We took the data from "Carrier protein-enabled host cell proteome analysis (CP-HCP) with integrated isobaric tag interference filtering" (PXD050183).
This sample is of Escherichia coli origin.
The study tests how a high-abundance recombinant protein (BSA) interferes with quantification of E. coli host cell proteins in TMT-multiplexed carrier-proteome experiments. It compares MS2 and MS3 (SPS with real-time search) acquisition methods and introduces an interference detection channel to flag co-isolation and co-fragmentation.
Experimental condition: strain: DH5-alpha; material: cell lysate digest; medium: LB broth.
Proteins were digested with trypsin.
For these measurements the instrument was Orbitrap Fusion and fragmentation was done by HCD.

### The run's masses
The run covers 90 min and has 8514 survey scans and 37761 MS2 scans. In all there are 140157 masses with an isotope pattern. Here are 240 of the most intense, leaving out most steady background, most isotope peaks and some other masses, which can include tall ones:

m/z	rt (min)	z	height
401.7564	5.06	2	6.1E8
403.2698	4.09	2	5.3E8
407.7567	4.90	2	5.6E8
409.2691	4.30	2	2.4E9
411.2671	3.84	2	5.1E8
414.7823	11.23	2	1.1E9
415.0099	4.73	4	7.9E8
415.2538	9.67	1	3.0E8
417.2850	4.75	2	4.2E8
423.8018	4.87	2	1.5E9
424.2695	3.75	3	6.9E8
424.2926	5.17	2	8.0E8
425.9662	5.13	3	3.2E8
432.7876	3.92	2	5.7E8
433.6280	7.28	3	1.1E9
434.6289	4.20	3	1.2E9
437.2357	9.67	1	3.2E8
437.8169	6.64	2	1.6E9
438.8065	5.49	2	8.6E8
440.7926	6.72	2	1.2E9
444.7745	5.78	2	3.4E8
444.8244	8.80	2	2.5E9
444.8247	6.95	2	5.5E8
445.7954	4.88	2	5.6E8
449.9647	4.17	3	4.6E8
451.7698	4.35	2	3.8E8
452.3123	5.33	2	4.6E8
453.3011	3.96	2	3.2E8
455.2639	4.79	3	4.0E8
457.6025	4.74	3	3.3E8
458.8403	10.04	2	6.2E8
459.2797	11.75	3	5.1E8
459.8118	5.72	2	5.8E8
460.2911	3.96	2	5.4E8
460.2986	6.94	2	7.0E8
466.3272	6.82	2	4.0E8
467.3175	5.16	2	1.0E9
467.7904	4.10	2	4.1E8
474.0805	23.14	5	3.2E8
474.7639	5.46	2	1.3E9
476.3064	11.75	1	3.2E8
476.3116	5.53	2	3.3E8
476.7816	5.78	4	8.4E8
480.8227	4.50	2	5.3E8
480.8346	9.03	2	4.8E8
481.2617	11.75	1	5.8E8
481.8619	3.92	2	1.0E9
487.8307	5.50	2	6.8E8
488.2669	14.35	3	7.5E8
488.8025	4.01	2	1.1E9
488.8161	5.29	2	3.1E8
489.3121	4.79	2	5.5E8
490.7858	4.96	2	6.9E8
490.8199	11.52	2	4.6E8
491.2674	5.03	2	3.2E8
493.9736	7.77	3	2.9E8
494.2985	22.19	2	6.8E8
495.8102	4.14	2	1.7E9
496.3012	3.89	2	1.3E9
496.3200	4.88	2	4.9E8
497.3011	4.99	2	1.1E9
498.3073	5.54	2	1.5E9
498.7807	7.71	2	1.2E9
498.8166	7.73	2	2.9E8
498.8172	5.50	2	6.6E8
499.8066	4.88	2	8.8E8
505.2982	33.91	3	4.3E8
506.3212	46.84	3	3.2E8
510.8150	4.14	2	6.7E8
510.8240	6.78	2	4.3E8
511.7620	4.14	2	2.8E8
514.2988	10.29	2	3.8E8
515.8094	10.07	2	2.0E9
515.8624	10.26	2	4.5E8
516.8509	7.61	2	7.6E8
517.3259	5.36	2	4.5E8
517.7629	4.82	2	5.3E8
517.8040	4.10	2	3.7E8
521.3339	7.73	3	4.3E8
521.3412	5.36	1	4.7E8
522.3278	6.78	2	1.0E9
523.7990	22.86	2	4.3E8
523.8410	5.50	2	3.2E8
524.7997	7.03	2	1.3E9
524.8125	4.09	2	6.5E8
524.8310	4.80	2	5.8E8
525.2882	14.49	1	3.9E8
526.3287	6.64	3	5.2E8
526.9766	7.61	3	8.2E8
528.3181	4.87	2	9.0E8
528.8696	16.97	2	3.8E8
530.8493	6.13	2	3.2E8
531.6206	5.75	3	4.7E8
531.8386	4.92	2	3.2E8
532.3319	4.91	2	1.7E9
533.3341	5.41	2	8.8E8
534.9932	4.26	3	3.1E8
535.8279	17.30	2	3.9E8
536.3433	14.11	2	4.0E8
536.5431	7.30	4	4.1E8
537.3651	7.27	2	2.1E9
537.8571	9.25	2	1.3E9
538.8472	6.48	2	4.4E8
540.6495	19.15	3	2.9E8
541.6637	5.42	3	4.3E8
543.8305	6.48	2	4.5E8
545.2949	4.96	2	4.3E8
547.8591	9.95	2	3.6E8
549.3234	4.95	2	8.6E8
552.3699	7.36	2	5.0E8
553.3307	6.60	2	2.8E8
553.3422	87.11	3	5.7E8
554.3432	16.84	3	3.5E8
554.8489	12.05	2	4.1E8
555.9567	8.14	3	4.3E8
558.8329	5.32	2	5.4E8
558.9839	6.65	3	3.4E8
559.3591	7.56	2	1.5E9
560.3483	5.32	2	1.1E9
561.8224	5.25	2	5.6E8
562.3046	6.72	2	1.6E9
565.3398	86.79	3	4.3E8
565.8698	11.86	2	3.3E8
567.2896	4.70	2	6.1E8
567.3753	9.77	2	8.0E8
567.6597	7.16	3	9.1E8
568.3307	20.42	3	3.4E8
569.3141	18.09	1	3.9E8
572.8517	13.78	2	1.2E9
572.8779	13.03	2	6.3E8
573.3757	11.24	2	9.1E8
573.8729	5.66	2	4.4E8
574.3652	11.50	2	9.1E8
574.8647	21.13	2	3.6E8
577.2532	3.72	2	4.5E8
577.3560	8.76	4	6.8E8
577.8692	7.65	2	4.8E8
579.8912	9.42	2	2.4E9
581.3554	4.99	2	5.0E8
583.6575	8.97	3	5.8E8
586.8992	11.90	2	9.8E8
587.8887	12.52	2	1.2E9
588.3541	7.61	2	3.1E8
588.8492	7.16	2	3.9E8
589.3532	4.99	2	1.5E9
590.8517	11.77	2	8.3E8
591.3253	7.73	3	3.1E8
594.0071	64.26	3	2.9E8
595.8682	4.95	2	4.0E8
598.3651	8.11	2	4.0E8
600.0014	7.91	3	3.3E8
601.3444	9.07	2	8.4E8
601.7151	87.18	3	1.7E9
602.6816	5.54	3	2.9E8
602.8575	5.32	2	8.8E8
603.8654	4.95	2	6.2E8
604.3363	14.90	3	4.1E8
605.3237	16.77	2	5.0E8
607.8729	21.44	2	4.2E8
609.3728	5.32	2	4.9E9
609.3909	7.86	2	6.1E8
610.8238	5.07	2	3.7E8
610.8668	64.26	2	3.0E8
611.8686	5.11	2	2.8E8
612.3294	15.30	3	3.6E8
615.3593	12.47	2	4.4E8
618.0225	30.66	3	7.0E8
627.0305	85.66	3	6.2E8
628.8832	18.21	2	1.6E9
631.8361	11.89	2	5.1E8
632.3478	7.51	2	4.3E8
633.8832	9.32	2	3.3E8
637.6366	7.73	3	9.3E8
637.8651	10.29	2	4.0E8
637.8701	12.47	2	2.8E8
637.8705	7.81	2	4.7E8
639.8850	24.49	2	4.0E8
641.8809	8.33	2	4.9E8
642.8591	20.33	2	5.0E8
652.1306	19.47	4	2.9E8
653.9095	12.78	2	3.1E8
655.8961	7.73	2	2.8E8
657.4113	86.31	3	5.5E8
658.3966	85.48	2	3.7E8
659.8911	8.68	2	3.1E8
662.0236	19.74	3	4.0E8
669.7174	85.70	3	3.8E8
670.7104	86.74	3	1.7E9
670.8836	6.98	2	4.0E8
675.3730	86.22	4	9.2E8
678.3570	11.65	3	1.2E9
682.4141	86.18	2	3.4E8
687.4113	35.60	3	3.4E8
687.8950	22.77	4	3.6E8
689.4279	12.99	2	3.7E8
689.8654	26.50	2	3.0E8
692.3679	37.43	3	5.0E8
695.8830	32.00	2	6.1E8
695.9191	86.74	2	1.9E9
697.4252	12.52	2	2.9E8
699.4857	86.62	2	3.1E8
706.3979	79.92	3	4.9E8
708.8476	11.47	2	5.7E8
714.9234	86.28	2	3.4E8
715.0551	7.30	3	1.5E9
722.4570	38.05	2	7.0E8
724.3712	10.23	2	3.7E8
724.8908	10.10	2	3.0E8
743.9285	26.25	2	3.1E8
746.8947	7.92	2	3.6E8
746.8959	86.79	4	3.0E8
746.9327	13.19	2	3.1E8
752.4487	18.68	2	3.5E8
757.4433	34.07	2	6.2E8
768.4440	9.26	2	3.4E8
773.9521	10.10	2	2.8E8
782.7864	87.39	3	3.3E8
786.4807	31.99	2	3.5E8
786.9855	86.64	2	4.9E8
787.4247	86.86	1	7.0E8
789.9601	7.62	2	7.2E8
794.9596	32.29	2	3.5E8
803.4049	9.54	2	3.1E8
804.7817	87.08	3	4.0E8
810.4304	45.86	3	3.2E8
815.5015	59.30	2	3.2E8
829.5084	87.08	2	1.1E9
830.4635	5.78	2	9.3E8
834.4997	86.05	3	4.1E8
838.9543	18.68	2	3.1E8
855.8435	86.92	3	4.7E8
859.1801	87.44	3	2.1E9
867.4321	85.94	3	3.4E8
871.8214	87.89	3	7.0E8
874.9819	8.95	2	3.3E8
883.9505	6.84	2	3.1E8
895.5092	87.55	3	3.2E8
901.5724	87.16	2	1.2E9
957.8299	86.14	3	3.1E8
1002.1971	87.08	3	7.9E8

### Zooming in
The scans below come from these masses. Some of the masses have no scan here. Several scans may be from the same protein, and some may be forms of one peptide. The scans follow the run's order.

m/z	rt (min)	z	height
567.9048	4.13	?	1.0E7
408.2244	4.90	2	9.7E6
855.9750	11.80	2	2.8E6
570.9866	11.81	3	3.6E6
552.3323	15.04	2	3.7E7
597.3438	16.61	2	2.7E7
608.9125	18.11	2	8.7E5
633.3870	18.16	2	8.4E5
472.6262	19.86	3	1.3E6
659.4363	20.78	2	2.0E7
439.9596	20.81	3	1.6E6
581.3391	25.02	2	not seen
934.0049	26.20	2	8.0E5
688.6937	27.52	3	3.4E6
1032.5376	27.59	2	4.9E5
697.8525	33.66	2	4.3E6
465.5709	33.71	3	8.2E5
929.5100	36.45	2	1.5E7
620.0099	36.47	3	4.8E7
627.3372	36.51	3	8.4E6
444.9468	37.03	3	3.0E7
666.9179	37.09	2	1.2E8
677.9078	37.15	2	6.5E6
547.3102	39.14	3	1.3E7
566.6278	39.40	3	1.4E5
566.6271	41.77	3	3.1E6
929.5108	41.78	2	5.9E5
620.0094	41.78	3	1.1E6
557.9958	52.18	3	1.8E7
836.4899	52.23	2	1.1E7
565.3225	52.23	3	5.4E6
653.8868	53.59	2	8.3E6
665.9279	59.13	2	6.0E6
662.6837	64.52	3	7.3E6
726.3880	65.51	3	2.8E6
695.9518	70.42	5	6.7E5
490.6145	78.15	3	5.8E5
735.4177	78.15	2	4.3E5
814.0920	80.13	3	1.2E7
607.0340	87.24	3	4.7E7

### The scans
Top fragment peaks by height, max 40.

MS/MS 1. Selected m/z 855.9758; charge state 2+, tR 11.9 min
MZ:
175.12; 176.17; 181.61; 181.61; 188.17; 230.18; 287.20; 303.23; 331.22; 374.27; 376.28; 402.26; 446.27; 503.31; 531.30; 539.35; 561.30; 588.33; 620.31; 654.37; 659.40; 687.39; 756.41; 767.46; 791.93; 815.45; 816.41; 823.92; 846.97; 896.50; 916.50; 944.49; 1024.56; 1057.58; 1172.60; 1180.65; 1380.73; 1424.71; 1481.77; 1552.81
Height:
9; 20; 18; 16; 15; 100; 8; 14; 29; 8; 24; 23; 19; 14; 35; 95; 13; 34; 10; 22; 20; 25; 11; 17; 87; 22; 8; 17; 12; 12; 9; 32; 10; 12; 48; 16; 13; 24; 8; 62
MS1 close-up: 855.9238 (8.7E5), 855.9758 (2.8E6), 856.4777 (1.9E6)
Identified fragments:
y1 +K(tmt)	376.28
y2 +Y	539.35
y3 +D	654.37
y4 +I	767.46
y5 +E	896.50
y6 +Q	1024.56
y8 +GV	1180.65
y10 +AE	1380.73
b1 +(tmt)-T	331.22
b2 +A	402.26
b3 +E	531.30
b4 +G	588.33
b5 +V	687.39
b6 +Q	815.45
b7 +E	944.49
b8 +I	1057.58
b9 +D	1172.60
a1	303.23
a2	374.27
a3	503.31
a5	659.40
a7	916.50
p-H2O^2	846.97
What it could be: {"(tmt)-TAEGVQEIDYK(tmt)": "confident"}

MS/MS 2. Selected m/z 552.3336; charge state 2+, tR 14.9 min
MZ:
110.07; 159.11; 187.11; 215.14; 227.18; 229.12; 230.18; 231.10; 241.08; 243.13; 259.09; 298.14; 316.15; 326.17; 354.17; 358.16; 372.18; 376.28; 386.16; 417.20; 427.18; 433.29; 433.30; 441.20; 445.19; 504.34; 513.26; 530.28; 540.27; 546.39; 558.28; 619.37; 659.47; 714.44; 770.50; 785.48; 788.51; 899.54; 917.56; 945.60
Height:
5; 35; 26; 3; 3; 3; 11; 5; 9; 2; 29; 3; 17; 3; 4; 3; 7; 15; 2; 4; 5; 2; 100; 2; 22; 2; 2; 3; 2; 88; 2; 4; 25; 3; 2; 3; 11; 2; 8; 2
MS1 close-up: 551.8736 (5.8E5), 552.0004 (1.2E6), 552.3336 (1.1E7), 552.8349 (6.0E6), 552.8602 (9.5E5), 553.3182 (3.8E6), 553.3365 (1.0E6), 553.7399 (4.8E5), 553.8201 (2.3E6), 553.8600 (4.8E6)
Identified fragments:
y1 +K(tmt)	376.28
y2 +G	433.30
y3 +L	546.39
y4 +I	659.47
y5 +E	788.51
y6 +E	917.56
b2 +SV	187.11
b3 +E	316.15
b4 +E	445.19
b5 +I	558.28
y5-H2O	770.50
y6-H2O	899.54
b3-H2O	298.14
b4-H2O	427.18
b5-H2O	540.27
a2	159.11
a4	417.20
a5	530.28
EI-CO internal	215.14
IL internal	227.18
VE internal	229.12
EE-CO internal	231.10
EE-H2O internal	241.08
EI internal	243.13
EE internal	259.09
EEI-H2O internal	354.17
VEE internal	358.16
EEI internal	372.18
What it could be: {"SVEEILGK(tmt)": "confident"}

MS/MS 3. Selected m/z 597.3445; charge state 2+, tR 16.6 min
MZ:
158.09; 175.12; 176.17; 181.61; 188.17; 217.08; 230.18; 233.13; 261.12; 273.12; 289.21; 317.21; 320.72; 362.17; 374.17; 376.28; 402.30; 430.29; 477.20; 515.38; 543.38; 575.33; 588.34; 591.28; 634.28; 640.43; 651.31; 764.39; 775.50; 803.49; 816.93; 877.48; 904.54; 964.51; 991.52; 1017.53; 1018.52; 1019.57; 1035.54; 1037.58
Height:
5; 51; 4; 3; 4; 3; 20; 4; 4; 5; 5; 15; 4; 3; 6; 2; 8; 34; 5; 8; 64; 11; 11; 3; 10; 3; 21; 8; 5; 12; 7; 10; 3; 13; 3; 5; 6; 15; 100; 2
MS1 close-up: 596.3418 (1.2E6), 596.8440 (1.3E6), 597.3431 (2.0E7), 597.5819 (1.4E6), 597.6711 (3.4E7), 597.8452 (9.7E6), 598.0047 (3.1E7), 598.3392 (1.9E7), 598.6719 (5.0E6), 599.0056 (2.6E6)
Identified fragments:
y1 +R	175.12
y5	651.31
y6 +L	764.39
y7 +L	877.48
b1 +(tmt)-S	317.21
b2 +L	430.29
b3 +L	543.38
b4 +P	640.43
b5 +Y	803.49
b6 +T	904.54
b7 +D	1019.57
y1-NH3	158.09
y2-NH3	273.12
y3-NH3	374.17
y5-NH3	634.28
a1	289.21
a2	402.30
a3	515.38
a5	775.50
p-H2O^2	588.34
TD internal	217.08
PY-CO internal	233.13
PY internal	261.12
PYT internal	362.17
PYTD internal	477.20
What it could be: {"(tmt)-SLLPYTDR": "confident"}

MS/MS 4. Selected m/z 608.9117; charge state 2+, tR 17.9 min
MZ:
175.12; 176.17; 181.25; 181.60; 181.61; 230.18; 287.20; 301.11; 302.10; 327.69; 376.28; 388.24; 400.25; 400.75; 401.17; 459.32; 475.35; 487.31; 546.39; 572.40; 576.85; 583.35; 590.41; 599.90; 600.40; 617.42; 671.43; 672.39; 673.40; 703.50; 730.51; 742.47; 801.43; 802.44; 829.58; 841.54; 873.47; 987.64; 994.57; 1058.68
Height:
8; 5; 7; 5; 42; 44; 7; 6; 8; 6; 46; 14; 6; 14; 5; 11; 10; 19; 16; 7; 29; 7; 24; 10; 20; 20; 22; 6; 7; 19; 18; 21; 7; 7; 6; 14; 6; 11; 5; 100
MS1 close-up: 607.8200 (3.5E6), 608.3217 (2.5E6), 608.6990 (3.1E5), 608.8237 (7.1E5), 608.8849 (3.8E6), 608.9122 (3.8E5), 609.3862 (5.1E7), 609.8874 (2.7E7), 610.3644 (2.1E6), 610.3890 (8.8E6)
Identified fragments:
y1 +K(tmt)	376.28
y2 +V	475.35
y3 +A	546.39
y4 +A	617.42
y5 +L	730.51
y6 +V	829.58
b1 +(tmt)-G	287.20
b2 +T	388.24
b3 +V	487.31
b4 +L	600.40
b5 +A	671.43
b6 +A	742.47
b7 +V	841.54
a3	459.32
a4	572.40
p-H2O^2	599.90
What it could be: {"(tmt)-GTVLAAVK(tmt)": "confident"}

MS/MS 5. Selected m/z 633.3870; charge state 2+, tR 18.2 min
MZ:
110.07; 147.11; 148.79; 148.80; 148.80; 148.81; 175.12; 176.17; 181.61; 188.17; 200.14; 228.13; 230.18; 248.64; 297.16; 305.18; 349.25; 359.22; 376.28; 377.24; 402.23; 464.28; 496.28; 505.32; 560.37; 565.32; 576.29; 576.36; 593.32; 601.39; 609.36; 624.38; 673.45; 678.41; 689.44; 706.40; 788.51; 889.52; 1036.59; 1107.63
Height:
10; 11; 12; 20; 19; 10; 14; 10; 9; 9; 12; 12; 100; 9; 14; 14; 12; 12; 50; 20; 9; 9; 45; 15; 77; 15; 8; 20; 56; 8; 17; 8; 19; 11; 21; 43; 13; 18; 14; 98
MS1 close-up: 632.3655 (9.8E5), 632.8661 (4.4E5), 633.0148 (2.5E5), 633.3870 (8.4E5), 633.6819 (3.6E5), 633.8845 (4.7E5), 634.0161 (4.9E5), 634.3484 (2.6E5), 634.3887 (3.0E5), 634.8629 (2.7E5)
Identified fragments:
y1 +K(tmt)	376.28
y3 +PS	560.37
y4 +L	673.45
y6 +SE	889.52
b1 +(tmt)-F	377.24
b2 +S	464.28
b3 +E	593.32
b4 +L	706.40
a1	349.25
a3	565.32
a4	678.41
p-H2O^2	624.38
What it could be: {"(tmt)-FSELPSK(tmt)": "confident"}

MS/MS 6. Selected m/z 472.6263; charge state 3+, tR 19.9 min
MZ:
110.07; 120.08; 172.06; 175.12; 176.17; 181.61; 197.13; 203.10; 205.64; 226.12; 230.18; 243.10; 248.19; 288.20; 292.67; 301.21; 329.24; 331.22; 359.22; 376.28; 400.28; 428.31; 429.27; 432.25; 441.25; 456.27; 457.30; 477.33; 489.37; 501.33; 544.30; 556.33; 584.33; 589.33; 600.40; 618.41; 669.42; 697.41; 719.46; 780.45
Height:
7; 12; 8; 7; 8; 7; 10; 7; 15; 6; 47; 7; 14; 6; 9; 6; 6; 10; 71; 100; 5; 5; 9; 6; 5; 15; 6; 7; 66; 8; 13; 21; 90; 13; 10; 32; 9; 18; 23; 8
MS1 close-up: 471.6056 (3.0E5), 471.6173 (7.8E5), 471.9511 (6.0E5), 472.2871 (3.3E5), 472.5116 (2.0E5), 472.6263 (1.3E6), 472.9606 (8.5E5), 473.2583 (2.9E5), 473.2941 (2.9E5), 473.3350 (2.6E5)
Identified fragments:
y1 +K(tmt)	376.28
y2 +L	489.37
y3 +E	618.41
y4 +T	719.46
b1 +(tmt)-E	359.22
b2 +P	456.27
b3 +Q	584.33
b4 +L	697.41
y3-H2O	600.40
b5-H2O	780.45
a1	331.22
a3	556.33
a4	669.42
What it could be: {"(tmt)-EPQLTELK(tmt)": "confident"}

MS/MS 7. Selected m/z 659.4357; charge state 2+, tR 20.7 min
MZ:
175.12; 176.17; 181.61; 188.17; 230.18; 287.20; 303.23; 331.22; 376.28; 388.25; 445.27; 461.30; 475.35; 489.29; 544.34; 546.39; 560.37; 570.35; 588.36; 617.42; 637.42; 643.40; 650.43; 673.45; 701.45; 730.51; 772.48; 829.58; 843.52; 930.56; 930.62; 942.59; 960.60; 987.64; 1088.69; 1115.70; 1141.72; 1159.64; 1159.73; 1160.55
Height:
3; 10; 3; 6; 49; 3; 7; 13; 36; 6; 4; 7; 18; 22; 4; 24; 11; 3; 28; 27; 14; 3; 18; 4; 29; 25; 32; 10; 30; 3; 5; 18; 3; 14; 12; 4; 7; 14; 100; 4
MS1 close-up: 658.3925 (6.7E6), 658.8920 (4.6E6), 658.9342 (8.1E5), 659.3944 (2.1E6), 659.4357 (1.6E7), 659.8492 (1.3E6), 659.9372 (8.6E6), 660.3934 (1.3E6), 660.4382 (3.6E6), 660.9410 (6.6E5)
Compared with scan 4, this peptide measures about 101.05 Da heavier. Recurring here: scan 4's y1, y2, y3, y4, y5 and y6. Shifted by that mass: that scan's b1 to 388.25 (b2 here), b2 to 489.29 (b3 here), b3 to 588.36 (b4 here), b4 to 701.45 (b5 here), b5 to 772.48 (b6 here).
Identified fragments:
y1 +K(tmt)	376.28
y2 +V	475.35
y3 +A	546.39
y4 +A	617.42
y5 +L	730.51
y6 +V	829.58
y7 +T	930.62
y8 +G	987.64
b1 +(tmt)-T	331.22
b2 +G	388.25
b3 +T	489.29
b4 +V	588.36
b5 +L	701.45
b6 +A	772.48
b7 +A	843.52
b8 +V	942.59
b4-H2O	570.35
a1	303.23
a3	461.30
a4	560.37
a5	673.45
p-H2O^2	650.43
What it could be: {"(tmt)-TGTVLAAVK(tmt)": "confident"}

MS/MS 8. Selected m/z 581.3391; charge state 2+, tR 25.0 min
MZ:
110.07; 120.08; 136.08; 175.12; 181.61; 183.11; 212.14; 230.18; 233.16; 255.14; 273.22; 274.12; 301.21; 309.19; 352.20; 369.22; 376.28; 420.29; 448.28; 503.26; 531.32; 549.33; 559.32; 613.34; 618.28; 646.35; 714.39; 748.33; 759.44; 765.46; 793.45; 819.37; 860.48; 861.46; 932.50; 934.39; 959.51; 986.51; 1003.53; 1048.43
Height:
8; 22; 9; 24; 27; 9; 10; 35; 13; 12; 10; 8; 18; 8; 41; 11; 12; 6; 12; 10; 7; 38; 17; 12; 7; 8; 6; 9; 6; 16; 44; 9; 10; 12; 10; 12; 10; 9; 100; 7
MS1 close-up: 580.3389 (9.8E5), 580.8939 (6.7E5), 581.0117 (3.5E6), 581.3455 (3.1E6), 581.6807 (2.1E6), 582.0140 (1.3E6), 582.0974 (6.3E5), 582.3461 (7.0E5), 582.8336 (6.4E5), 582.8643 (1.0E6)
Identified fragments:
y1 +R	175.12
y3 +PP	369.22
y5 +PF	613.34
y6 +T	714.39
y7 +F	861.46
b2 +(tmt)-AF	448.28
b3 +T	549.33
b5 +PF	793.45
y2-NH3	255.14
y3-NH3	352.20
b3-H2O	531.32
a2	420.29
Imm-F	120.08
What it could be: {"(tmt)-AFTPFPPR": "confident"}

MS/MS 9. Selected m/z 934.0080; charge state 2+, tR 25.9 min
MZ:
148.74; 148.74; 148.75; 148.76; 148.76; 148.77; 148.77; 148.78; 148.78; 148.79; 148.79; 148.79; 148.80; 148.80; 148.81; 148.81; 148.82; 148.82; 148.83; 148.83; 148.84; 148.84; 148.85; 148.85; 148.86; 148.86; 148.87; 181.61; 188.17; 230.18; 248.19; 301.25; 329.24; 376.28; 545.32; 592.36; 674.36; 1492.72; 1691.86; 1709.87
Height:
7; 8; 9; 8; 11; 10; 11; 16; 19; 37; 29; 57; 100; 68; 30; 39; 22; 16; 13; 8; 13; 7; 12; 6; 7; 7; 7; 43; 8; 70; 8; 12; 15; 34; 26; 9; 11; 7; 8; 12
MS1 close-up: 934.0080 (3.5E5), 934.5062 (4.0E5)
Identified fragments:
y1 +K(tmt)	376.28
y3 +TD	592.36
b1 +(tmt)-V	329.24
b3 +TD	545.32
b4 +E	674.36
a1	301.25
What it could be: {"(tmt)-VTDEATANMLTDK(tmt)": "possible"}

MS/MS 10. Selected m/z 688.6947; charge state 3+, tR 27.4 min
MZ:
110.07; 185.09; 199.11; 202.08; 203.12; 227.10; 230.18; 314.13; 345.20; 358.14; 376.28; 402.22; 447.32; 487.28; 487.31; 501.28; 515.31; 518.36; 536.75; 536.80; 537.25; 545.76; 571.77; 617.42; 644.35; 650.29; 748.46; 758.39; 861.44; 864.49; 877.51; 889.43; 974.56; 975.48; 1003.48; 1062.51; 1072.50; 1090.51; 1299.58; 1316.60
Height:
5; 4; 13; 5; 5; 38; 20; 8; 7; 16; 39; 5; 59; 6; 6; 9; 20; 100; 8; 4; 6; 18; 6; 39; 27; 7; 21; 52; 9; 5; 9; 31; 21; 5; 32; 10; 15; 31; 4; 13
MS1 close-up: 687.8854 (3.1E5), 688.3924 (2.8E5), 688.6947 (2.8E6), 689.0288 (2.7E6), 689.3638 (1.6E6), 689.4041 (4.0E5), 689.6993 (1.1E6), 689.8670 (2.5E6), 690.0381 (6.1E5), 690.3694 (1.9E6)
Identified fragments:
y1 +K(tmt)	376.28
y2 +A	447.32
y3 +A	518.36
y4 +V	617.42
y5 +M	748.46
y6 +E	877.51
y7 +P	974.56
b1 +(tmt)-D	345.20
b2 +G	402.22
b3 +L	515.31
b4 +E	644.35
b5 +N	758.39
b6 +M	889.43
b7 +N	1003.48
b8 +S	1090.51
b10 +PE	1316.60
b8-H2O	1072.50
b10-NH3	1299.58
a3	487.31
a6	861.44
a7	975.48
a8	1062.51
SP internal	185.09
PE-CO internal	199.11
NS internal	202.08
PE internal	227.10
What it could be: {"(tmt)-DGLENMNSPEMVAAK(tmt)": "confident"}

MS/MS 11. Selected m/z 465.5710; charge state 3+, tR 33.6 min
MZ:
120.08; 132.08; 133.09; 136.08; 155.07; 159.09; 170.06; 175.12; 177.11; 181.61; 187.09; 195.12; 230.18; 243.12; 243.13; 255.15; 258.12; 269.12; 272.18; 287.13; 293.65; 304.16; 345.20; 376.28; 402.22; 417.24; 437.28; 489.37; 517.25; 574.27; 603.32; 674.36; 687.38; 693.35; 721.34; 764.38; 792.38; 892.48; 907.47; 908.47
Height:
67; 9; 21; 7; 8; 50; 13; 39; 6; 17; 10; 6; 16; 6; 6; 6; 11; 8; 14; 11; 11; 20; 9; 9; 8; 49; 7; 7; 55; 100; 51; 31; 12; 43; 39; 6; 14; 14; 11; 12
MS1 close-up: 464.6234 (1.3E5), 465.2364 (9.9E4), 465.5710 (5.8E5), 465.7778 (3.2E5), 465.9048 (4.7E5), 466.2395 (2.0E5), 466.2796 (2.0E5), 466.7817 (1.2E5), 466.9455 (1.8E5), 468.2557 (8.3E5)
Identified fragments:
y1 +R	175.12
y2 +E	304.16
y3 +I	417.24
y4 +W	603.32
y5 +A	674.36
b1 +(tmt)-D	345.20
b2 +G	402.22
b3 +D	517.25
b4 +G	574.27
b5 +F	721.34
b6 +A	792.38
y2-NH3	287.13
y4-NH3^2	293.65
a5	693.35
a6	764.38
IE internal	243.13
AW internal	258.12
Imm-F	120.08
Imm-W	159.09
What it could be: {"(tmt)-DGDGFAWIER": "confident"}

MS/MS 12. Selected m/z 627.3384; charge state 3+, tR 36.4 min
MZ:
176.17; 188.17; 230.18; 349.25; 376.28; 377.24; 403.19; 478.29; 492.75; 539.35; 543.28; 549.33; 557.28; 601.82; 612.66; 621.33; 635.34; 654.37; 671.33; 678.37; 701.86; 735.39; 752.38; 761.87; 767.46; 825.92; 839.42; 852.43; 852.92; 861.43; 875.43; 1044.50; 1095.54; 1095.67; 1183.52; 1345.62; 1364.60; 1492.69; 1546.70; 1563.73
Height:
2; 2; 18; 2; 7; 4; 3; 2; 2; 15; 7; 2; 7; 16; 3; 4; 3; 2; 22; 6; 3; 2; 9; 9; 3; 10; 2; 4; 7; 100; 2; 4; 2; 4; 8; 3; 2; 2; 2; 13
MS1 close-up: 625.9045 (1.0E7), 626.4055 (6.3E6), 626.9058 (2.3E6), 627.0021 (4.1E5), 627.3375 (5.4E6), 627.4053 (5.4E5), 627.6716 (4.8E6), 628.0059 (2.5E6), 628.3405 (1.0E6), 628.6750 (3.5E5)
Against scan 1, the neutral mass is about 169.06 Da heavier. Recurring here: that scan's y1, y2, y3 and y4.
Identified fragments:
y1 +K(tmt)	376.28
y2 +Y	539.35
y3 +D	654.37
y4 +I	767.46
y8^2	601.82
y10^2 +AE	701.86
y11^2 +T	752.38
b1 +(tmt)-F	377.24
b2 +T	478.29
b3 +A	549.33
b4 +E	678.37
b5 +G	735.39
b8-H2O	1095.54
a1	349.25
p-H2O^3	621.33
What it could be: {"(tmt)-FTAEGVQEIDYK(tmt) and a sodium ion in place of a proton (+21.982 Da), position not fixed by the fragments": "probable"}

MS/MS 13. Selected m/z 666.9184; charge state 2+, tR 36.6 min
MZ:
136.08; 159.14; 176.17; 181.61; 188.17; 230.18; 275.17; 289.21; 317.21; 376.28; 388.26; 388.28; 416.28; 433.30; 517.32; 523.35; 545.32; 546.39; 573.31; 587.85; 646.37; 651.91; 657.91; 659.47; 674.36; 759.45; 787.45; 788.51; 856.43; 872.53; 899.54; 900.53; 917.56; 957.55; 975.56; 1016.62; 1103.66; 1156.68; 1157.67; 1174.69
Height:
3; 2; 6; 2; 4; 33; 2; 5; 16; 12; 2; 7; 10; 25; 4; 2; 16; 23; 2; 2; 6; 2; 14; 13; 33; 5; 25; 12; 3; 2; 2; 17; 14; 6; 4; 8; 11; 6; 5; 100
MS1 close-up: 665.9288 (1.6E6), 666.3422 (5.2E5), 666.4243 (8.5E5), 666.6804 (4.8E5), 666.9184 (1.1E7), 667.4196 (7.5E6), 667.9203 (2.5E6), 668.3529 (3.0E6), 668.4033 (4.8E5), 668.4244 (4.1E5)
Compared with scan 2, the neutral mass is about 229.17 Da heavier. The peaks in common include that scan's y1, y2, y3, y4, y5 and y6. Shifted by that mass: scan 2's b2 to 416.28, b3 to 545.32, b4 to 674.36, b5 to 787.45.
Identified fragments:
y1 +K(tmt)	376.28
y2 +G	433.30
y3 +L	546.39
y4 +I	659.47
y5 +E	788.51
y6 +E	917.56
y7 +V	1016.62
b1 +(tmt)-S	317.21
b2 +V	416.28
b3 +E	545.32
b4 +E	674.36
b5 +I	787.45
b6 +L	900.53
b7 +G	957.55
y6-H2O	899.54
a1	289.21
a2	388.28
a3	517.32
a4	646.37
a5	759.45
a6	872.53
p-H2O^2	657.91
What it could be: {"(tmt)-SVEEILGK(tmt)": "confident"}

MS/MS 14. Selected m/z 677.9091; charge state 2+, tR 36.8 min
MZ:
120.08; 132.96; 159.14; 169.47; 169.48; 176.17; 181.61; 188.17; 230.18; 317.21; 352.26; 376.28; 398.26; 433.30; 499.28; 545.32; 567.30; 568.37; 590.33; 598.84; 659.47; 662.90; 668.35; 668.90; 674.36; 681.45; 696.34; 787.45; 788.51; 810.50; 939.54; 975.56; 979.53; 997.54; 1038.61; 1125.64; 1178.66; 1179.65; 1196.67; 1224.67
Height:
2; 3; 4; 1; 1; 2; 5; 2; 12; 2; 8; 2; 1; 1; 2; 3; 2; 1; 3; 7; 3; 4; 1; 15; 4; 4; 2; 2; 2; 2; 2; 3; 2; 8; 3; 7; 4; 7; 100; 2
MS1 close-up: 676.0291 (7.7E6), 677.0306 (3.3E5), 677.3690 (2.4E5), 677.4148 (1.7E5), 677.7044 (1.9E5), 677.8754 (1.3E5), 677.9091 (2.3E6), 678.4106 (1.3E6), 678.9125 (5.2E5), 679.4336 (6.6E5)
Identified fragments: none made
What it could be: unidentified

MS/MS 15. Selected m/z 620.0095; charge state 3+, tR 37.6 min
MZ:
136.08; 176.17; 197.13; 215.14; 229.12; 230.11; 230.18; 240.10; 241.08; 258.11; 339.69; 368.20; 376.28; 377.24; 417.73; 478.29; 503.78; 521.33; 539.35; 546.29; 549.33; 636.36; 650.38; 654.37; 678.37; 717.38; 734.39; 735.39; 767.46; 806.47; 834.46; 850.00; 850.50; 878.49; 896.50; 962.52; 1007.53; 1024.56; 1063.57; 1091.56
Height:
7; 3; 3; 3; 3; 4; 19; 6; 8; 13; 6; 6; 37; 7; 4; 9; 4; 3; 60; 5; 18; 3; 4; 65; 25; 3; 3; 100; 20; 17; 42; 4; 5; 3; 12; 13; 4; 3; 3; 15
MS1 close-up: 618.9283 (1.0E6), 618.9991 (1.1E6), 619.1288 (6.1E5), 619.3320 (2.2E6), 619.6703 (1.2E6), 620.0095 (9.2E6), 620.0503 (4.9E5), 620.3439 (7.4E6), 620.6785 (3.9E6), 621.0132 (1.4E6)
Against scan 12, this peptide measures about 21.99 Da lighter. Shared peaks include that scan's b2, b3, b4, b5, y1, y2, y3 and y4.
Identified fragments:
y1 +K(tmt)	376.28
y2 +Y	539.35
y3 +D	654.37
y4 +I	767.46
y5 +E	896.50
y6 +Q	1024.56
b1 +(tmt)-F	377.24
b2 +T	478.29
b3 +A	549.33
b4 +E	678.37
b5 +G	735.39
b6 +V	834.46
b7 +Q	962.52
b8 +E	1091.56
y3-H2O	636.36
y5-H2O	878.49
y6-NH3	1007.53
y6-H2O^2	503.78
b5-H2O	717.38
a3	521.33
a4	650.38
a6	806.47
a8	1063.57
ID internal	229.12
QE-CO internal	230.11
QE-H2O internal	240.10
QE internal	258.11
Imm-Y	136.08
What it could be: {"(tmt)-FTAEGVQEIDYK(tmt)": "confident"}

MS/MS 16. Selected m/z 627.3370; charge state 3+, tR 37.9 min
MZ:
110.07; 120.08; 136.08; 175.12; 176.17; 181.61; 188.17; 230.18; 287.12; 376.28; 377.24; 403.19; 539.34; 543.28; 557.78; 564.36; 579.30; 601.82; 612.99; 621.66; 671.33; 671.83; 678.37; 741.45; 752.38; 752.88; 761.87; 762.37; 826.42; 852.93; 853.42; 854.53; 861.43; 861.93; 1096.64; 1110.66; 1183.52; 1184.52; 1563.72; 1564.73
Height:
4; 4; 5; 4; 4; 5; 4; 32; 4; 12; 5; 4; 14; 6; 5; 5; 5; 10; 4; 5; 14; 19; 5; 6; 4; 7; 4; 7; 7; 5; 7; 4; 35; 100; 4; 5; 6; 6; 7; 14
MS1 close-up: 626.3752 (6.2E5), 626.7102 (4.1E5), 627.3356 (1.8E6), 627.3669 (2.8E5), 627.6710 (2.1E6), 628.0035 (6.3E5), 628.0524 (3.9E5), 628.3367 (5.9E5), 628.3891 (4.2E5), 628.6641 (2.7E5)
Identified fragments:
y1 +K(tmt)	376.28
y2 +Y	539.34
y8^2	601.82
y11^2 +TAE	752.38
b1 +(tmt)-F	377.24
b4 +TAE	678.37
p-NH3^3	621.66
Imm-F	120.08
Imm-Y	136.08
y11^2 iso1	752.88
What it could be: {"(tmt)-FTAEGVQEIDYK(tmt) and a sodium ion in place of a proton (+21.982 Da), position not fixed by the fragments": "possible"}

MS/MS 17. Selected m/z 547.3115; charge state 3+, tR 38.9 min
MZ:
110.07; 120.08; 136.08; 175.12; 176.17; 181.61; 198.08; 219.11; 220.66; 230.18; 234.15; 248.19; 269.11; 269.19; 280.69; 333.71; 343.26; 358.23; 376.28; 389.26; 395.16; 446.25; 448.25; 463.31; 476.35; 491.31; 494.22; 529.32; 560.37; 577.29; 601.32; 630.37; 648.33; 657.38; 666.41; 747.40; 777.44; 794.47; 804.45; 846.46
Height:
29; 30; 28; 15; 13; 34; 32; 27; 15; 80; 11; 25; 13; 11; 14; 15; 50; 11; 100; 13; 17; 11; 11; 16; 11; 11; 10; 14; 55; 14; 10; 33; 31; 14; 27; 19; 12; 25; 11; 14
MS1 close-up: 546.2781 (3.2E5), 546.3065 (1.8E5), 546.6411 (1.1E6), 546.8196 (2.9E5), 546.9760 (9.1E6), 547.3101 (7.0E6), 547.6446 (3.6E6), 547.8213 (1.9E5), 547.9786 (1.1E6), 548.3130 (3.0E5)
Identified fragments:
y1 +R	175.12
y4 +VSS	448.25
y5 +E	577.29
y6 +A	648.33
y7 +V	747.40
y8 +V	846.46
b4	666.41
b5 +Q	794.47
b5-NH3	777.44
What it could be: {"(tmt)-LPPEQVVAEVSSR": "confident"}

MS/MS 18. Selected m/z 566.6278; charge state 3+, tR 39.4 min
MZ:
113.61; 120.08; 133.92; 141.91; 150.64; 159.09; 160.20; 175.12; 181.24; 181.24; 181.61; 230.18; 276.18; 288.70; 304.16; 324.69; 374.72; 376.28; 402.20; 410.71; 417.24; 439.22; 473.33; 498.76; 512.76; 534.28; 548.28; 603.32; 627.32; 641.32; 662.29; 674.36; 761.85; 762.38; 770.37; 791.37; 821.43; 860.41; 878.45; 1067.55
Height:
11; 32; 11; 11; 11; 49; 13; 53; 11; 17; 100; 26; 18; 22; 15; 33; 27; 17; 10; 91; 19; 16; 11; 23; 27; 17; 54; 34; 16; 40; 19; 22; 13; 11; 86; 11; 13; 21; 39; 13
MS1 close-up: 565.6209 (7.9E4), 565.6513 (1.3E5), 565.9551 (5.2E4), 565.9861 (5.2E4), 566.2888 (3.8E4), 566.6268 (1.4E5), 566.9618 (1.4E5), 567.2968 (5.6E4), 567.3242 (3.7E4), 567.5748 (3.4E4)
Compared with scan 11, this peptide measures about 303.17 Da heavier. Shared peaks include scan 11's y1, y2, y3, y4 and y5.
Identified fragments:
y1 +R	175.12
y2 +E	304.16
y3 +I	417.24
y4 +W	603.32
y5 +A	674.36
y6 +F	821.43
y7 +G	878.45
b3^2 +(tmt)-FRD	324.69
b5^2 +GD	410.71
b6^2 +G	439.22
b7^2 +F	512.76
b8^2 +A	548.28
b9^2 +W	641.32
b11^2 +IE	762.38
b5-NH3^2	402.20
b6-NH3	860.41
Imm-F	120.08
Imm-W	159.09
What it could be: {"(tmt)-FRDGDGFAWIER": "confident"}

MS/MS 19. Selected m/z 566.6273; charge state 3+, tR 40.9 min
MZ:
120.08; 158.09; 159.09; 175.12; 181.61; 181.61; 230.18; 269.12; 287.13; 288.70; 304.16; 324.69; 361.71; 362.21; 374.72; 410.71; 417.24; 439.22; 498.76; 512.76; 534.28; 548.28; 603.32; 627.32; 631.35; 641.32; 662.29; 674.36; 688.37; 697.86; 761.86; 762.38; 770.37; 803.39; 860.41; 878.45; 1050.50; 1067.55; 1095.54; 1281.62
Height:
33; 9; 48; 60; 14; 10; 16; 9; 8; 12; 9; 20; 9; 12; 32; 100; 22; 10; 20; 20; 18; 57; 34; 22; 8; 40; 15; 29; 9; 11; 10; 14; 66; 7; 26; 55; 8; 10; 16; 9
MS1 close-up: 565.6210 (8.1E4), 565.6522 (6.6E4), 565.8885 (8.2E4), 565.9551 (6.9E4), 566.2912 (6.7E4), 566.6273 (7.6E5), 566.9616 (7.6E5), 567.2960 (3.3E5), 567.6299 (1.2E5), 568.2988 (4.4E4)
Same precursor as scan 18, but 2 min later. The peaks in common include that scan's b9^2, b11^2, y1, y2, y3, y4, y5 and y7.
Identified fragments:
y1 +R	175.12
y2 +E	304.16
y3 +I	417.24
y4 +W	603.32
y5 +A	674.36
y7 +GF	878.45
y9 +GD	1050.50
b3^2 +(tmt)-FRD	324.69
b5^2 +GD	410.71
b6^2 +G	439.22
b7^2 +F	512.76
b8 +A	1095.54
b8^2	548.28
b9 +W	1281.62
b9^2	641.32
b10^2 +I	697.86
b11^2 +E	762.38
y1-NH3	158.09
y2-NH3	287.13
b3-NH3	631.35
b4-NH3	688.37
b5-NH3	803.39
b6-NH3	860.41
a8	1067.55
Imm-F	120.08
Imm-W	159.09
What it could be: {"(tmt)-FRDGDGFAWIER": "confident"}

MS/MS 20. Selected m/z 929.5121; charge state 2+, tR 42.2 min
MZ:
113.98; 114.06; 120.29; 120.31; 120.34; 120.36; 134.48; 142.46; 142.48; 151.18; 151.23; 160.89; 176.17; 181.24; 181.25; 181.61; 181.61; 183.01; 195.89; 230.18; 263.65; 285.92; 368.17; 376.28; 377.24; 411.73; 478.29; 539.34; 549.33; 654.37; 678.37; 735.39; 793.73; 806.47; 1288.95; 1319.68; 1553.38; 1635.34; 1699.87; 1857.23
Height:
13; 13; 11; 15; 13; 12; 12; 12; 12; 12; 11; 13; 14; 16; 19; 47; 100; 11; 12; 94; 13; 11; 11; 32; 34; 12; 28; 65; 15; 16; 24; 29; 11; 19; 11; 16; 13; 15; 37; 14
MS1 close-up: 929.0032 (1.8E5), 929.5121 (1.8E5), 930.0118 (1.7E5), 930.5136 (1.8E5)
Same neutral mass as scan 15, in a different charge state, but 5 min later. Recurring here: that scan's b1, b2, b3, b4, b5, y1, y2 and y3.
Identified fragments:
y1 +K(tmt)	376.28
y2 +Y	539.34
y3 +D	654.37
b1 +(tmt)-F	377.24
b2 +T	478.29
b3 +A	549.33
b4 +E	678.37
b5 +G	735.39
b10	1319.68
What it could be: {"(tmt)-FTAEGVQEIDYK(tmt)": "confident"}

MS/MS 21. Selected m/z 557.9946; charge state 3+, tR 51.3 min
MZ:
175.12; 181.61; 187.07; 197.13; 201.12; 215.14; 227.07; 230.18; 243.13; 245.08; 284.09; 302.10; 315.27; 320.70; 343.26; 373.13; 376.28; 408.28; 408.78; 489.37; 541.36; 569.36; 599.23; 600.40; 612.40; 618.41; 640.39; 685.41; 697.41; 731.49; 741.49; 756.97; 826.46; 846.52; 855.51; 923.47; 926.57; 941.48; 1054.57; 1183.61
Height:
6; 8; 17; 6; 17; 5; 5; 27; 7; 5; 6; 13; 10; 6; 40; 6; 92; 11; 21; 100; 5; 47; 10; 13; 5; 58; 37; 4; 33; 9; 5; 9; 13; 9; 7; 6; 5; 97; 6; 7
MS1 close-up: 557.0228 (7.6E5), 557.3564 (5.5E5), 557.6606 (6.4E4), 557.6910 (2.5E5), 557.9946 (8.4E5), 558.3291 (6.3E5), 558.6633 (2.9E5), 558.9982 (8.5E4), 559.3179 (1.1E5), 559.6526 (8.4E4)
Identified fragments:
y1 +K(tmt)	376.28
y2 +L	489.37
y3 +E	618.41
y4 +L	731.49
y5 +D	846.52
b1 +(tmt)-L	343.26
b3 +PE	569.36
b4 +A	640.39
b5 +G	697.41
b6 +E	826.46
b7 +D	941.48
b8 +L	1054.57
b9 +E	1183.61
y3-H2O	600.40
b7-H2O	923.47
a1	315.27
a3	541.36
a4	612.40
GE internal	187.07
LE-CO internal	215.14
ED-H2O internal	227.07
LE internal	243.13
ED internal	245.08
GED-H2O internal	284.09
GED internal	302.10
What it could be: {"(tmt)-LPEAGEDLELK(tmt)": "confident"}

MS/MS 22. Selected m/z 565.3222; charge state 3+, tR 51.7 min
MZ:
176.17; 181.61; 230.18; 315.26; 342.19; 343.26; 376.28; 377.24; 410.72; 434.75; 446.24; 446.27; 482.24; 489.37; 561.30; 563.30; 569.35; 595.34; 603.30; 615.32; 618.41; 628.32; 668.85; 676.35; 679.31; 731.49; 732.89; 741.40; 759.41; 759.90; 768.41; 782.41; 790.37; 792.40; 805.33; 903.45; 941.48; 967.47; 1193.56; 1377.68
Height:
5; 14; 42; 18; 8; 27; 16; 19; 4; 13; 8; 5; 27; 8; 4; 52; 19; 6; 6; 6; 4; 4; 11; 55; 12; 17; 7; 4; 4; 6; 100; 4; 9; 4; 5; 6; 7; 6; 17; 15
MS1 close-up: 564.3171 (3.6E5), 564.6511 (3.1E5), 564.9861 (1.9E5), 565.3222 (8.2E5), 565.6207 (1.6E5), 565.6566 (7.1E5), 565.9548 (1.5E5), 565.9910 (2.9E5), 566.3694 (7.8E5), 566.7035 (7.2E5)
Against scan 21, this peptide measures about 21.98 Da heavier. Recurring here: scan 21's b1, b3, b7, y1 and y2.
Identified fragments:
y1 +K(tmt)	376.28
y2 +L	489.37
y4^2 +LE(na)	377.24
y5^2 +D	434.75
y8^2 +AGE	563.30
y10^2 +PE	676.35
b1 +(tmt)-L	343.26
b3 +PE	569.35
b7	941.48
a1	315.26
What it could be: {"(tmt)-LPEAGEDLELK(tmt) with a sodium ion in place of a proton (+21.982 Da); the site is not settled": "probable"}

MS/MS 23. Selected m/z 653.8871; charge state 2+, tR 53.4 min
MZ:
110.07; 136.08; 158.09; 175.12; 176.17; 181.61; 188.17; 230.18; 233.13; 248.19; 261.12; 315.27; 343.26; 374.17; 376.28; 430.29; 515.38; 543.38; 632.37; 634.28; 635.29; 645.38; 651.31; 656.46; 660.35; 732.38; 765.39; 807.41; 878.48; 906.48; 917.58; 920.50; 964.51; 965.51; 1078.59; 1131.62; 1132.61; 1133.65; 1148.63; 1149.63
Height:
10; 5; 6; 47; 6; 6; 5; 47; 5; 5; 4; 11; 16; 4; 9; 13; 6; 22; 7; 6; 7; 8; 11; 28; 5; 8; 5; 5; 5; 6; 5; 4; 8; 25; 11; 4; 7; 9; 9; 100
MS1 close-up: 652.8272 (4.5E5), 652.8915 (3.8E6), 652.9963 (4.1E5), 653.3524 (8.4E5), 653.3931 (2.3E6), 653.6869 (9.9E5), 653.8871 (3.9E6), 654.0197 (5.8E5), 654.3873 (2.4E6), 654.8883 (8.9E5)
Relative to scan 3, the neutral mass is about 113.09 Da heavier. The peaks in common include scan 3's y1 and y5. Moved by the same mass: scan 3's b1 to 430.29 (b2 here), b2 to 543.38 (b3 here), b3 to 656.46 (b4 here).
Identified fragments:
y1 +R	175.12
y5	651.31
y8 +SLL	964.51
b1 +(tmt)-L	343.26
b2 +S	430.29
b3 +L	543.38
b4 +L	656.46
y1-NH3	158.09
y3-NH3	374.17
y5-NH3	634.28
a1	315.27
a3	515.38
p-NH3^2	645.38
Imm-Y	136.08
What it could be: {"(tmt)-LSLLPYTDR": "confident"}

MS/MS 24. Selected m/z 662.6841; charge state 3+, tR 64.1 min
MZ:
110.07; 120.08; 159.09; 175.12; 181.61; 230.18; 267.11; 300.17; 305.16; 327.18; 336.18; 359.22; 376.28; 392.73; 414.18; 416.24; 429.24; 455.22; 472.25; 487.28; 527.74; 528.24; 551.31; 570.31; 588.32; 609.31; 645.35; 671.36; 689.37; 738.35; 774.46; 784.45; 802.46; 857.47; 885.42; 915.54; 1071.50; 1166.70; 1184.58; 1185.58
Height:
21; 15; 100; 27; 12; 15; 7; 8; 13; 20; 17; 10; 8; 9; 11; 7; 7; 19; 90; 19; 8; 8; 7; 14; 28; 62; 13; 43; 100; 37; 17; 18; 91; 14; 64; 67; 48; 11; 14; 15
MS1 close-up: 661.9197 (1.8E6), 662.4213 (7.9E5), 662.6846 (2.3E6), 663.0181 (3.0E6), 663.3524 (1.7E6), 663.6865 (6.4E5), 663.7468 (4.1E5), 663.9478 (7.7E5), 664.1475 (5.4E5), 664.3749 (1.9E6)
Identified fragments:
y1 +R	175.12
y4 +PAE	472.25
y5 +H	609.31
y5^2	305.16
y6 +E	738.35
y7 +F	885.42
y8 +W	1071.50
y9 +L	1184.58
b1 +(tmt)-E	359.22
b2 +G	416.24
b3 +A	487.28
b4 +T	588.32
b5 +T	689.37
b6 +L	802.46
b7 +L	915.54
y4-NH3	455.22
y8-NH3^2	527.74
b4-H2O	570.31
b5-H2O	671.36
b6-H2O	784.45
a6	774.46
EH internal	267.11
LW internal	300.17
FEH internal	414.18
Imm-H	110.07
Imm-F	120.08
Imm-W	159.09
y8-NH3^2 iso1	528.24
y9 iso1	1185.58
What it could be: {"(tmt)-EGATTLLWFEHPAER": "confident"}

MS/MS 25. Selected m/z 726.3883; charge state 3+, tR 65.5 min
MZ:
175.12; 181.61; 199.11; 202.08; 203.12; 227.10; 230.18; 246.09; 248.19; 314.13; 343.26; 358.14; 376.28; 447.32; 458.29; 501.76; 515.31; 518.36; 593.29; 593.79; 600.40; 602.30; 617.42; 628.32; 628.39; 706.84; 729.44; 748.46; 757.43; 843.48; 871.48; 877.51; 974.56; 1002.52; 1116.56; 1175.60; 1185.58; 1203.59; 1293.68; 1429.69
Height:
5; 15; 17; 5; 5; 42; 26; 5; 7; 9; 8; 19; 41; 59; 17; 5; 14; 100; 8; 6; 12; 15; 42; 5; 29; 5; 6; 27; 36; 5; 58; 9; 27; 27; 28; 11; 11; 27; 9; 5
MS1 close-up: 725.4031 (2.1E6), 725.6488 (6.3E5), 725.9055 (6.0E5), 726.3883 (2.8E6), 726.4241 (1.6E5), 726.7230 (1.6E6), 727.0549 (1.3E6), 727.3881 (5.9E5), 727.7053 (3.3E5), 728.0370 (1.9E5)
Against scan 10, this peptide measures about 113.08 Da heavier. Shared peaks include that scan's y1, y2, y3, y4, y5, y6 and y7. Moved by the same mass: scan 10's b1 to 458.29 (b2 here), b2 to 515.31 (b3 here), b3 to 628.39 (b4 here), b4 to 757.43 (b5 here), b5 to 871.48 (b6 here).
Identified fragments:
y1 +K(tmt)	376.28
y2 +A	447.32
y3 +A	518.36
y4 +V	617.42
y5 +M	748.46
y6 +E	877.51
y7 +P	974.56
b1 +(tmt)-I	343.26
b2 +D	458.29
b3 +G	515.31
b4 +L	628.39
b5 +E	757.43
b6 +N	871.48
b7 +M	1002.52
b8 +N	1116.56
b9 +S	1203.59
b11 +PE	1429.69
y4-NH3	600.40
b9-H2O	1185.58
a5	729.44
a6	843.48
a9	1175.60
PE-CO internal	199.11
NS internal	202.08
PE internal	227.10
NM internal	246.09
SPE internal	314.13
PEM internal	358.14
What it could be: {"(tmt)-IDGLENMNSPEMVAAK(tmt)": "confident"}

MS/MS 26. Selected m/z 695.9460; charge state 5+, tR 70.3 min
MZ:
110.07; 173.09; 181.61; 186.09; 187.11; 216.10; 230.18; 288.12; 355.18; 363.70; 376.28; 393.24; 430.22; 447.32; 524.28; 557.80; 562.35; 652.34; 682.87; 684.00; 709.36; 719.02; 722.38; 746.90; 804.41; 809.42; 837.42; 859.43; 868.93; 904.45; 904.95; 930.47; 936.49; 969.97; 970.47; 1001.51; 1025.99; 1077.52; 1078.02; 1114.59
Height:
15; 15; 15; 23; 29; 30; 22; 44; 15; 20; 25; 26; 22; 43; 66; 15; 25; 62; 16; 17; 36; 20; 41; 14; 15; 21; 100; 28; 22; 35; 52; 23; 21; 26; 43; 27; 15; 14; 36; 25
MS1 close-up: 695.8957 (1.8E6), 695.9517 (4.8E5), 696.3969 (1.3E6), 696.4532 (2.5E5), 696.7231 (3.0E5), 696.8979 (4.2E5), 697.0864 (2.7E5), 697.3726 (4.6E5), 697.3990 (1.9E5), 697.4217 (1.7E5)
Identified fragments:
y1 +K(tmt)	376.28
y2 +A	447.32
y3 +D	562.35
y4 +C(cam)	722.38
y5 +H	859.43
y5^2	430.22
y6 +A	930.47
y7 +A	1001.51
y8 +L	1114.59
y8^2	557.80
y10^2 +HL	682.87
y11^2 +Q	746.90
y12^2 +D	804.41
y13^2 +E	868.93
y14^2 +A	904.45
y15^2 +M	969.97
y17^2 +SQ	1077.52
b1 +(tmt)-Y	393.24
b2 +M	524.28
b3 +Q	652.34
b4 +G	709.36
b5 +Q	837.42
b6 +V	936.49
a5	809.42
TA internal	173.09
QG internal	186.09
VS internal	187.11
SQ internal	216.10
TAD internal	288.12
Imm-H	110.07
y14^2 iso1	904.95
y15^2 iso1	970.47
What it could be: {"(tmt)-YMQGQVTADVSQMAEDQHLLAAHC(cam)DAK(tmt)": "confident"}

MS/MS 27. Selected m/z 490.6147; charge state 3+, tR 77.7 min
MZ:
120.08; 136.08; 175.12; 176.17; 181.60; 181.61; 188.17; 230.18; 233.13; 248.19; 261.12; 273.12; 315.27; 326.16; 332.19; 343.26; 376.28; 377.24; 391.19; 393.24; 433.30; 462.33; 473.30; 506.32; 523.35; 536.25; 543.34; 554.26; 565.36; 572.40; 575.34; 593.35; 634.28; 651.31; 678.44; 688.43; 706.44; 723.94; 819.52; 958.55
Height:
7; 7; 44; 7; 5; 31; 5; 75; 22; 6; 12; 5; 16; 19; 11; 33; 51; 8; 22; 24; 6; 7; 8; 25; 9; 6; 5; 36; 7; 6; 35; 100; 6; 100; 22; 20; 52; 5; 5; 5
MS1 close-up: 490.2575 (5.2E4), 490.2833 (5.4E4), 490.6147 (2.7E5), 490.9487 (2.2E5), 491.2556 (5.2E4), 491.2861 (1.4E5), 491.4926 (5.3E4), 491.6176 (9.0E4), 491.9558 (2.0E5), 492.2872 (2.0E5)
Compared with scan 23, the neutral mass is about 163.06 Da heavier. The peaks in common include scan 23's y1 and y5. Shifted by that mass: that scan's b1 to 506.32 (b2 here), b2 to 593.35 (b3 here), b3 to 706.44 (b4 here), b4 to 819.52 (b5 here).
Identified fragments:
y1 +R	175.12
y3 +TD	391.19
y4 +Y	554.26
y5 +P	651.31
y5^2	326.16
b1 +(tmt)-Y	393.24
b2 +L	506.32
b3 +S	593.35
b4 +L	706.44
b5 +L	819.52
y2-NH3	273.12
y4-H2O	536.25
y5-NH3	634.28
b3-H2O	575.34
b4-H2O	688.43
a3	565.36
a4	678.44
PY-CO internal	233.13
PY internal	261.12
Imm-Y	136.08
What it could be: {"(tmt)-YLSLLPYTDR": "confident"}

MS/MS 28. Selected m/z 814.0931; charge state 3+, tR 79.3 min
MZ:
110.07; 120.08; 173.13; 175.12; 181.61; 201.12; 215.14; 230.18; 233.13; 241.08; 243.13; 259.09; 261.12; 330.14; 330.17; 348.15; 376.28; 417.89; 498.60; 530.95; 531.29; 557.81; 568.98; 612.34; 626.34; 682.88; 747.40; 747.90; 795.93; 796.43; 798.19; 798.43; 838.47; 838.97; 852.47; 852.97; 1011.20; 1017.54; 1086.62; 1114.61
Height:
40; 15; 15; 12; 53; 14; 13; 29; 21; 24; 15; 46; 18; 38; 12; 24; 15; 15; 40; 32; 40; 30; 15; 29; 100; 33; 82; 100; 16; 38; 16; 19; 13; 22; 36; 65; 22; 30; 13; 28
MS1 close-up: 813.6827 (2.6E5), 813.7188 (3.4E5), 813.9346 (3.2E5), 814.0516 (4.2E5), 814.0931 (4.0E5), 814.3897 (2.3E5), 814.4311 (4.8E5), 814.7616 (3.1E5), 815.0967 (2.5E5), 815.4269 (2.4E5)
Identified fragments:
b8	1114.61
b8^2	557.81
b9^2 +H	626.34
b10^2 +I	682.88
b11^2 +E	747.40
b12^2 +P	795.93
b13^2 +L	852.47
y2-H2O	259.09
b16-NH3^2	1017.54
a8	1086.62
PYS-H2O internal	330.14
SLE internal	330.17
PYS internal	348.15
Imm-H	110.07
b11^2 iso1	747.90
b13^2 iso1	852.97
What it could be: {"(tmt)-VRDDANTLHIEPLPYSLEE": "probable"}

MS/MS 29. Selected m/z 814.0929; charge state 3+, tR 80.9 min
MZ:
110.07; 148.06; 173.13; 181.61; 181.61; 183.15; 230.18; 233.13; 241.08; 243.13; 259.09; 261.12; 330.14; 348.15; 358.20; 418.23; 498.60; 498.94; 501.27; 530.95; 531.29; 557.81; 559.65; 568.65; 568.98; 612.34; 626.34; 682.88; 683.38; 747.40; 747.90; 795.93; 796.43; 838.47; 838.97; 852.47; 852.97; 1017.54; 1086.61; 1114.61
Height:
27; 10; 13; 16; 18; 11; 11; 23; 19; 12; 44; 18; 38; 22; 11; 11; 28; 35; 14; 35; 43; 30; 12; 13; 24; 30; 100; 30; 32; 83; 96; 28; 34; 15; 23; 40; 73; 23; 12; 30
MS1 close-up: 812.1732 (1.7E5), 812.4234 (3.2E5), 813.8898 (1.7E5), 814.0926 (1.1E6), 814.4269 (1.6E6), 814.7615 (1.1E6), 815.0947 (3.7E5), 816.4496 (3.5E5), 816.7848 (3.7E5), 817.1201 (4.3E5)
The same precursor as scan 28, but 2 min later. Shared peaks include that scan's b8, b8^2, b9^2, b10^2, b11^2, b12^2 and b13^2.
Identified fragments:
y1 +E	148.06
b4^2	358.20
b7^2 +ANT	501.27
b8 +L	1114.61
b8^2	557.81
b9^2 +H	626.34
b10^2 +I	682.88
b11^2 +E	747.40
b12^2 +P	795.93
b13^2 +L	852.47
y2-H2O	259.09
b16-NH3^2	1017.54
a8	1086.61
PYS-H2O internal	330.14
PYS internal	348.15
Imm-H	110.07
b10^2 iso1	683.38
b11^2 iso1	747.90
b12^2 iso1	796.43
b13^2 iso1	852.97
What it could be: {"(tmt)-VRDDANTLHIEPLPYSLEE": "confident"}

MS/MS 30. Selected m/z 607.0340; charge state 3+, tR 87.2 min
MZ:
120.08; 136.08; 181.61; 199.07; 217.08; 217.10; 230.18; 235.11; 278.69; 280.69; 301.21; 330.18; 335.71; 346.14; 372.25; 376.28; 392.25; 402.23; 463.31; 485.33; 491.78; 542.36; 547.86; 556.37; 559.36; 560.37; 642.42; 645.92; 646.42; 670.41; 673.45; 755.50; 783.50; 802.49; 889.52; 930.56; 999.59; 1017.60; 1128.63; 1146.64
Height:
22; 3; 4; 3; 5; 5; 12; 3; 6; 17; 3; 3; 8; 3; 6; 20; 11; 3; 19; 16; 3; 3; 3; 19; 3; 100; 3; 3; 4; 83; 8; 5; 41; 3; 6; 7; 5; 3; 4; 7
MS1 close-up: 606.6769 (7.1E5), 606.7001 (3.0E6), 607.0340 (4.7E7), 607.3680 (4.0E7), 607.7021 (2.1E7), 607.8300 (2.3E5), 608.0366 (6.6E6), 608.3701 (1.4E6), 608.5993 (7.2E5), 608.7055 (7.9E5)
Against scan 5, the neutral mass is about 553.32 Da heavier. Recurring here: that scan's y1, y3, y4 and y6. Moved by the same mass: that scan's b1 to 930.56 (b7 here), b2 to 1017.60 (b8 here), b3 to 1146.64 (b9 here).
Identified fragments:
y1 +K(tmt)	376.28
y2 +S	463.31
y3 +P	560.37
y3^2	280.69
y4 +L	673.45
y5 +E	802.49
y6 +S	889.52
b1 +(tmt)-A	301.21
b2 +A	372.25
b3 +L	485.33
b4 +A	556.37
b5 +N	670.41
b6 +L	783.50
b7 +F	930.56
b8 +S	1017.60
b9 +E	1146.64
y3-H2O	542.36
b8-H2O	999.59
b9-H2O	1128.63
a5	642.42
a6	755.50
SE-H2O internal	199.07
SE internal	217.08
Imm-F	120.08
What it could be: {"(tmt)-AALANLFSELPSK(tmt)": "likely", "(tmt)-AALANIFSELPSK(tmt)": "unlikely"}

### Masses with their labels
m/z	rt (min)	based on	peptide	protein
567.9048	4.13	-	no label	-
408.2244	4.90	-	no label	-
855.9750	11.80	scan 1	(tmt)-TAEGVQEIDYK(tmt)	rpsR
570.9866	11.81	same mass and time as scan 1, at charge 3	(tmt)-TAEGVQEIDYK(tmt)	rpsR
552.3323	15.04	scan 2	SVEEILGK(tmt)	rpsE
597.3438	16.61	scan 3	(tmt)-SLLPYTDR	rpsR
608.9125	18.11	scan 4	(tmt)-GTVLAAVK(tmt)	ygfZ
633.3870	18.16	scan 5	(tmt)-FSELPSK(tmt)	ygfZ
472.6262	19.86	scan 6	(tmt)-EPQLTELK(tmt)	ygfZ
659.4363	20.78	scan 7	(tmt)-TGTVLAAVK(tmt)	ygfZ
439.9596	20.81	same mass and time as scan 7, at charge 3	(tmt)-TGTVLAAVK(tmt)	ygfZ
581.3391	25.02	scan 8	(tmt)-AFTPFPPR	ygfZ
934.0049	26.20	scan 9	(tmt)-VTDEATANMLTDK(tmt) (uncertain)	ygfZ, if the peptide is right
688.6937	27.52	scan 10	(tmt)-DGLENMNSPEMVAAK(tmt)	rpsE
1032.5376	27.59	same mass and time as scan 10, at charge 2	(tmt)-DGLENMNSPEMVAAK(tmt)	rpsE
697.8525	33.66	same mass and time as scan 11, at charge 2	(tmt)-DGDGFAWIER	ygfZ
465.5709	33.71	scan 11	(tmt)-DGDGFAWIER	ygfZ
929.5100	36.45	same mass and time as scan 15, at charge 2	(tmt)-FTAEGVQEIDYK(tmt)	rpsR
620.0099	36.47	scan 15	(tmt)-FTAEGVQEIDYK(tmt)	rpsR
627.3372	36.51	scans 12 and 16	(tmt)-FTAEGVQEIDYK(tmt) with a sodium ion in place of a proton (+21.982 Da) (unlocalised)	rpsR
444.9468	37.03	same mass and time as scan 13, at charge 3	(tmt)-SVEEILGK(tmt)	rpsE
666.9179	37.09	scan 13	(tmt)-SVEEILGK(tmt)	rpsE
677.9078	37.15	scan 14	no label	-
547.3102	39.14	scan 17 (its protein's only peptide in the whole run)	(tmt)-LPPEQVVAEVSSR	tolR (rests on one peptide)
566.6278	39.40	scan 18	(tmt)-FRDGDGFAWIER	ygfZ
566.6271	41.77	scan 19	(tmt)-FRDGDGFAWIER	ygfZ
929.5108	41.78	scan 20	(tmt)-FTAEGVQEIDYK(tmt)	rpsR
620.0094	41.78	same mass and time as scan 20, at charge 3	(tmt)-FTAEGVQEIDYK(tmt)	rpsR
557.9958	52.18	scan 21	(tmt)-LPEAGEDLELK(tmt)	ygfZ
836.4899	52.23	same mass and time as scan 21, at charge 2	(tmt)-LPEAGEDLELK(tmt)	ygfZ
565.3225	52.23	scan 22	(tmt)-LPEAGEDLELK(tmt) and a sodium ion in place of a proton (+21.982 Da), position not fixed by the fragments	ygfZ
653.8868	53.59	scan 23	(tmt)-LSLLPYTDR	rpsR
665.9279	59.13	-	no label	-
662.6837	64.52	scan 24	(tmt)-EGATTLLWFEHPAER	ygfZ
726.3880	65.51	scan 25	(tmt)-IDGLENMNSPEMVAAK(tmt)	rpsE
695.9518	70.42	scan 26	(tmt)-YMQGQVTADVSQMAEDQHLLAAHC(cam)DAK(tmt)	ygfZ
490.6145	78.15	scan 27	(tmt)-YLSLLPYTDR	rpsR
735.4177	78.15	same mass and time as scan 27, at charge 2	(tmt)-YLSLLPYTDR	rpsR
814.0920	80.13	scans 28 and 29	(tmt)-VRDDANTLHIEPLPYSLEE	ygfZ
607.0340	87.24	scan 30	(tmt)-AALANLFSELPSK(tmt) (I or L uncertain)	ygfZ

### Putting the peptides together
- Scans 1, 3, 12, 15, 20, 23 and 27: 5 peptides of Small ribosomal subunit protein bS18 (rpsR, P0A7T9). These scans cover residues 13-24 and 64-73 of its 75 residues. Scan 16 may belong here too.
- Scans 2, 10, 13 and 25: 3 peptides of Small ribosomal subunit protein uS5 (rpsE, P0A7W3). These scans cover residues 141-156 and 160-167 of its 167 residues.
- Scans 4, 5, 6, 7, 8, 11, 18, 19, 21, 22, 24, 26, 28, 29 and 30: 12 peptides of tRNA-modifying protein YgfZ (ygfZ, P0ADE8). These scans cover residues 2-9, 40-66, 76-87, 92-99, 127-139, 146-160, 258-268, 276-284 and 308-326 of its 326 residues. Scan 9 may belong here too.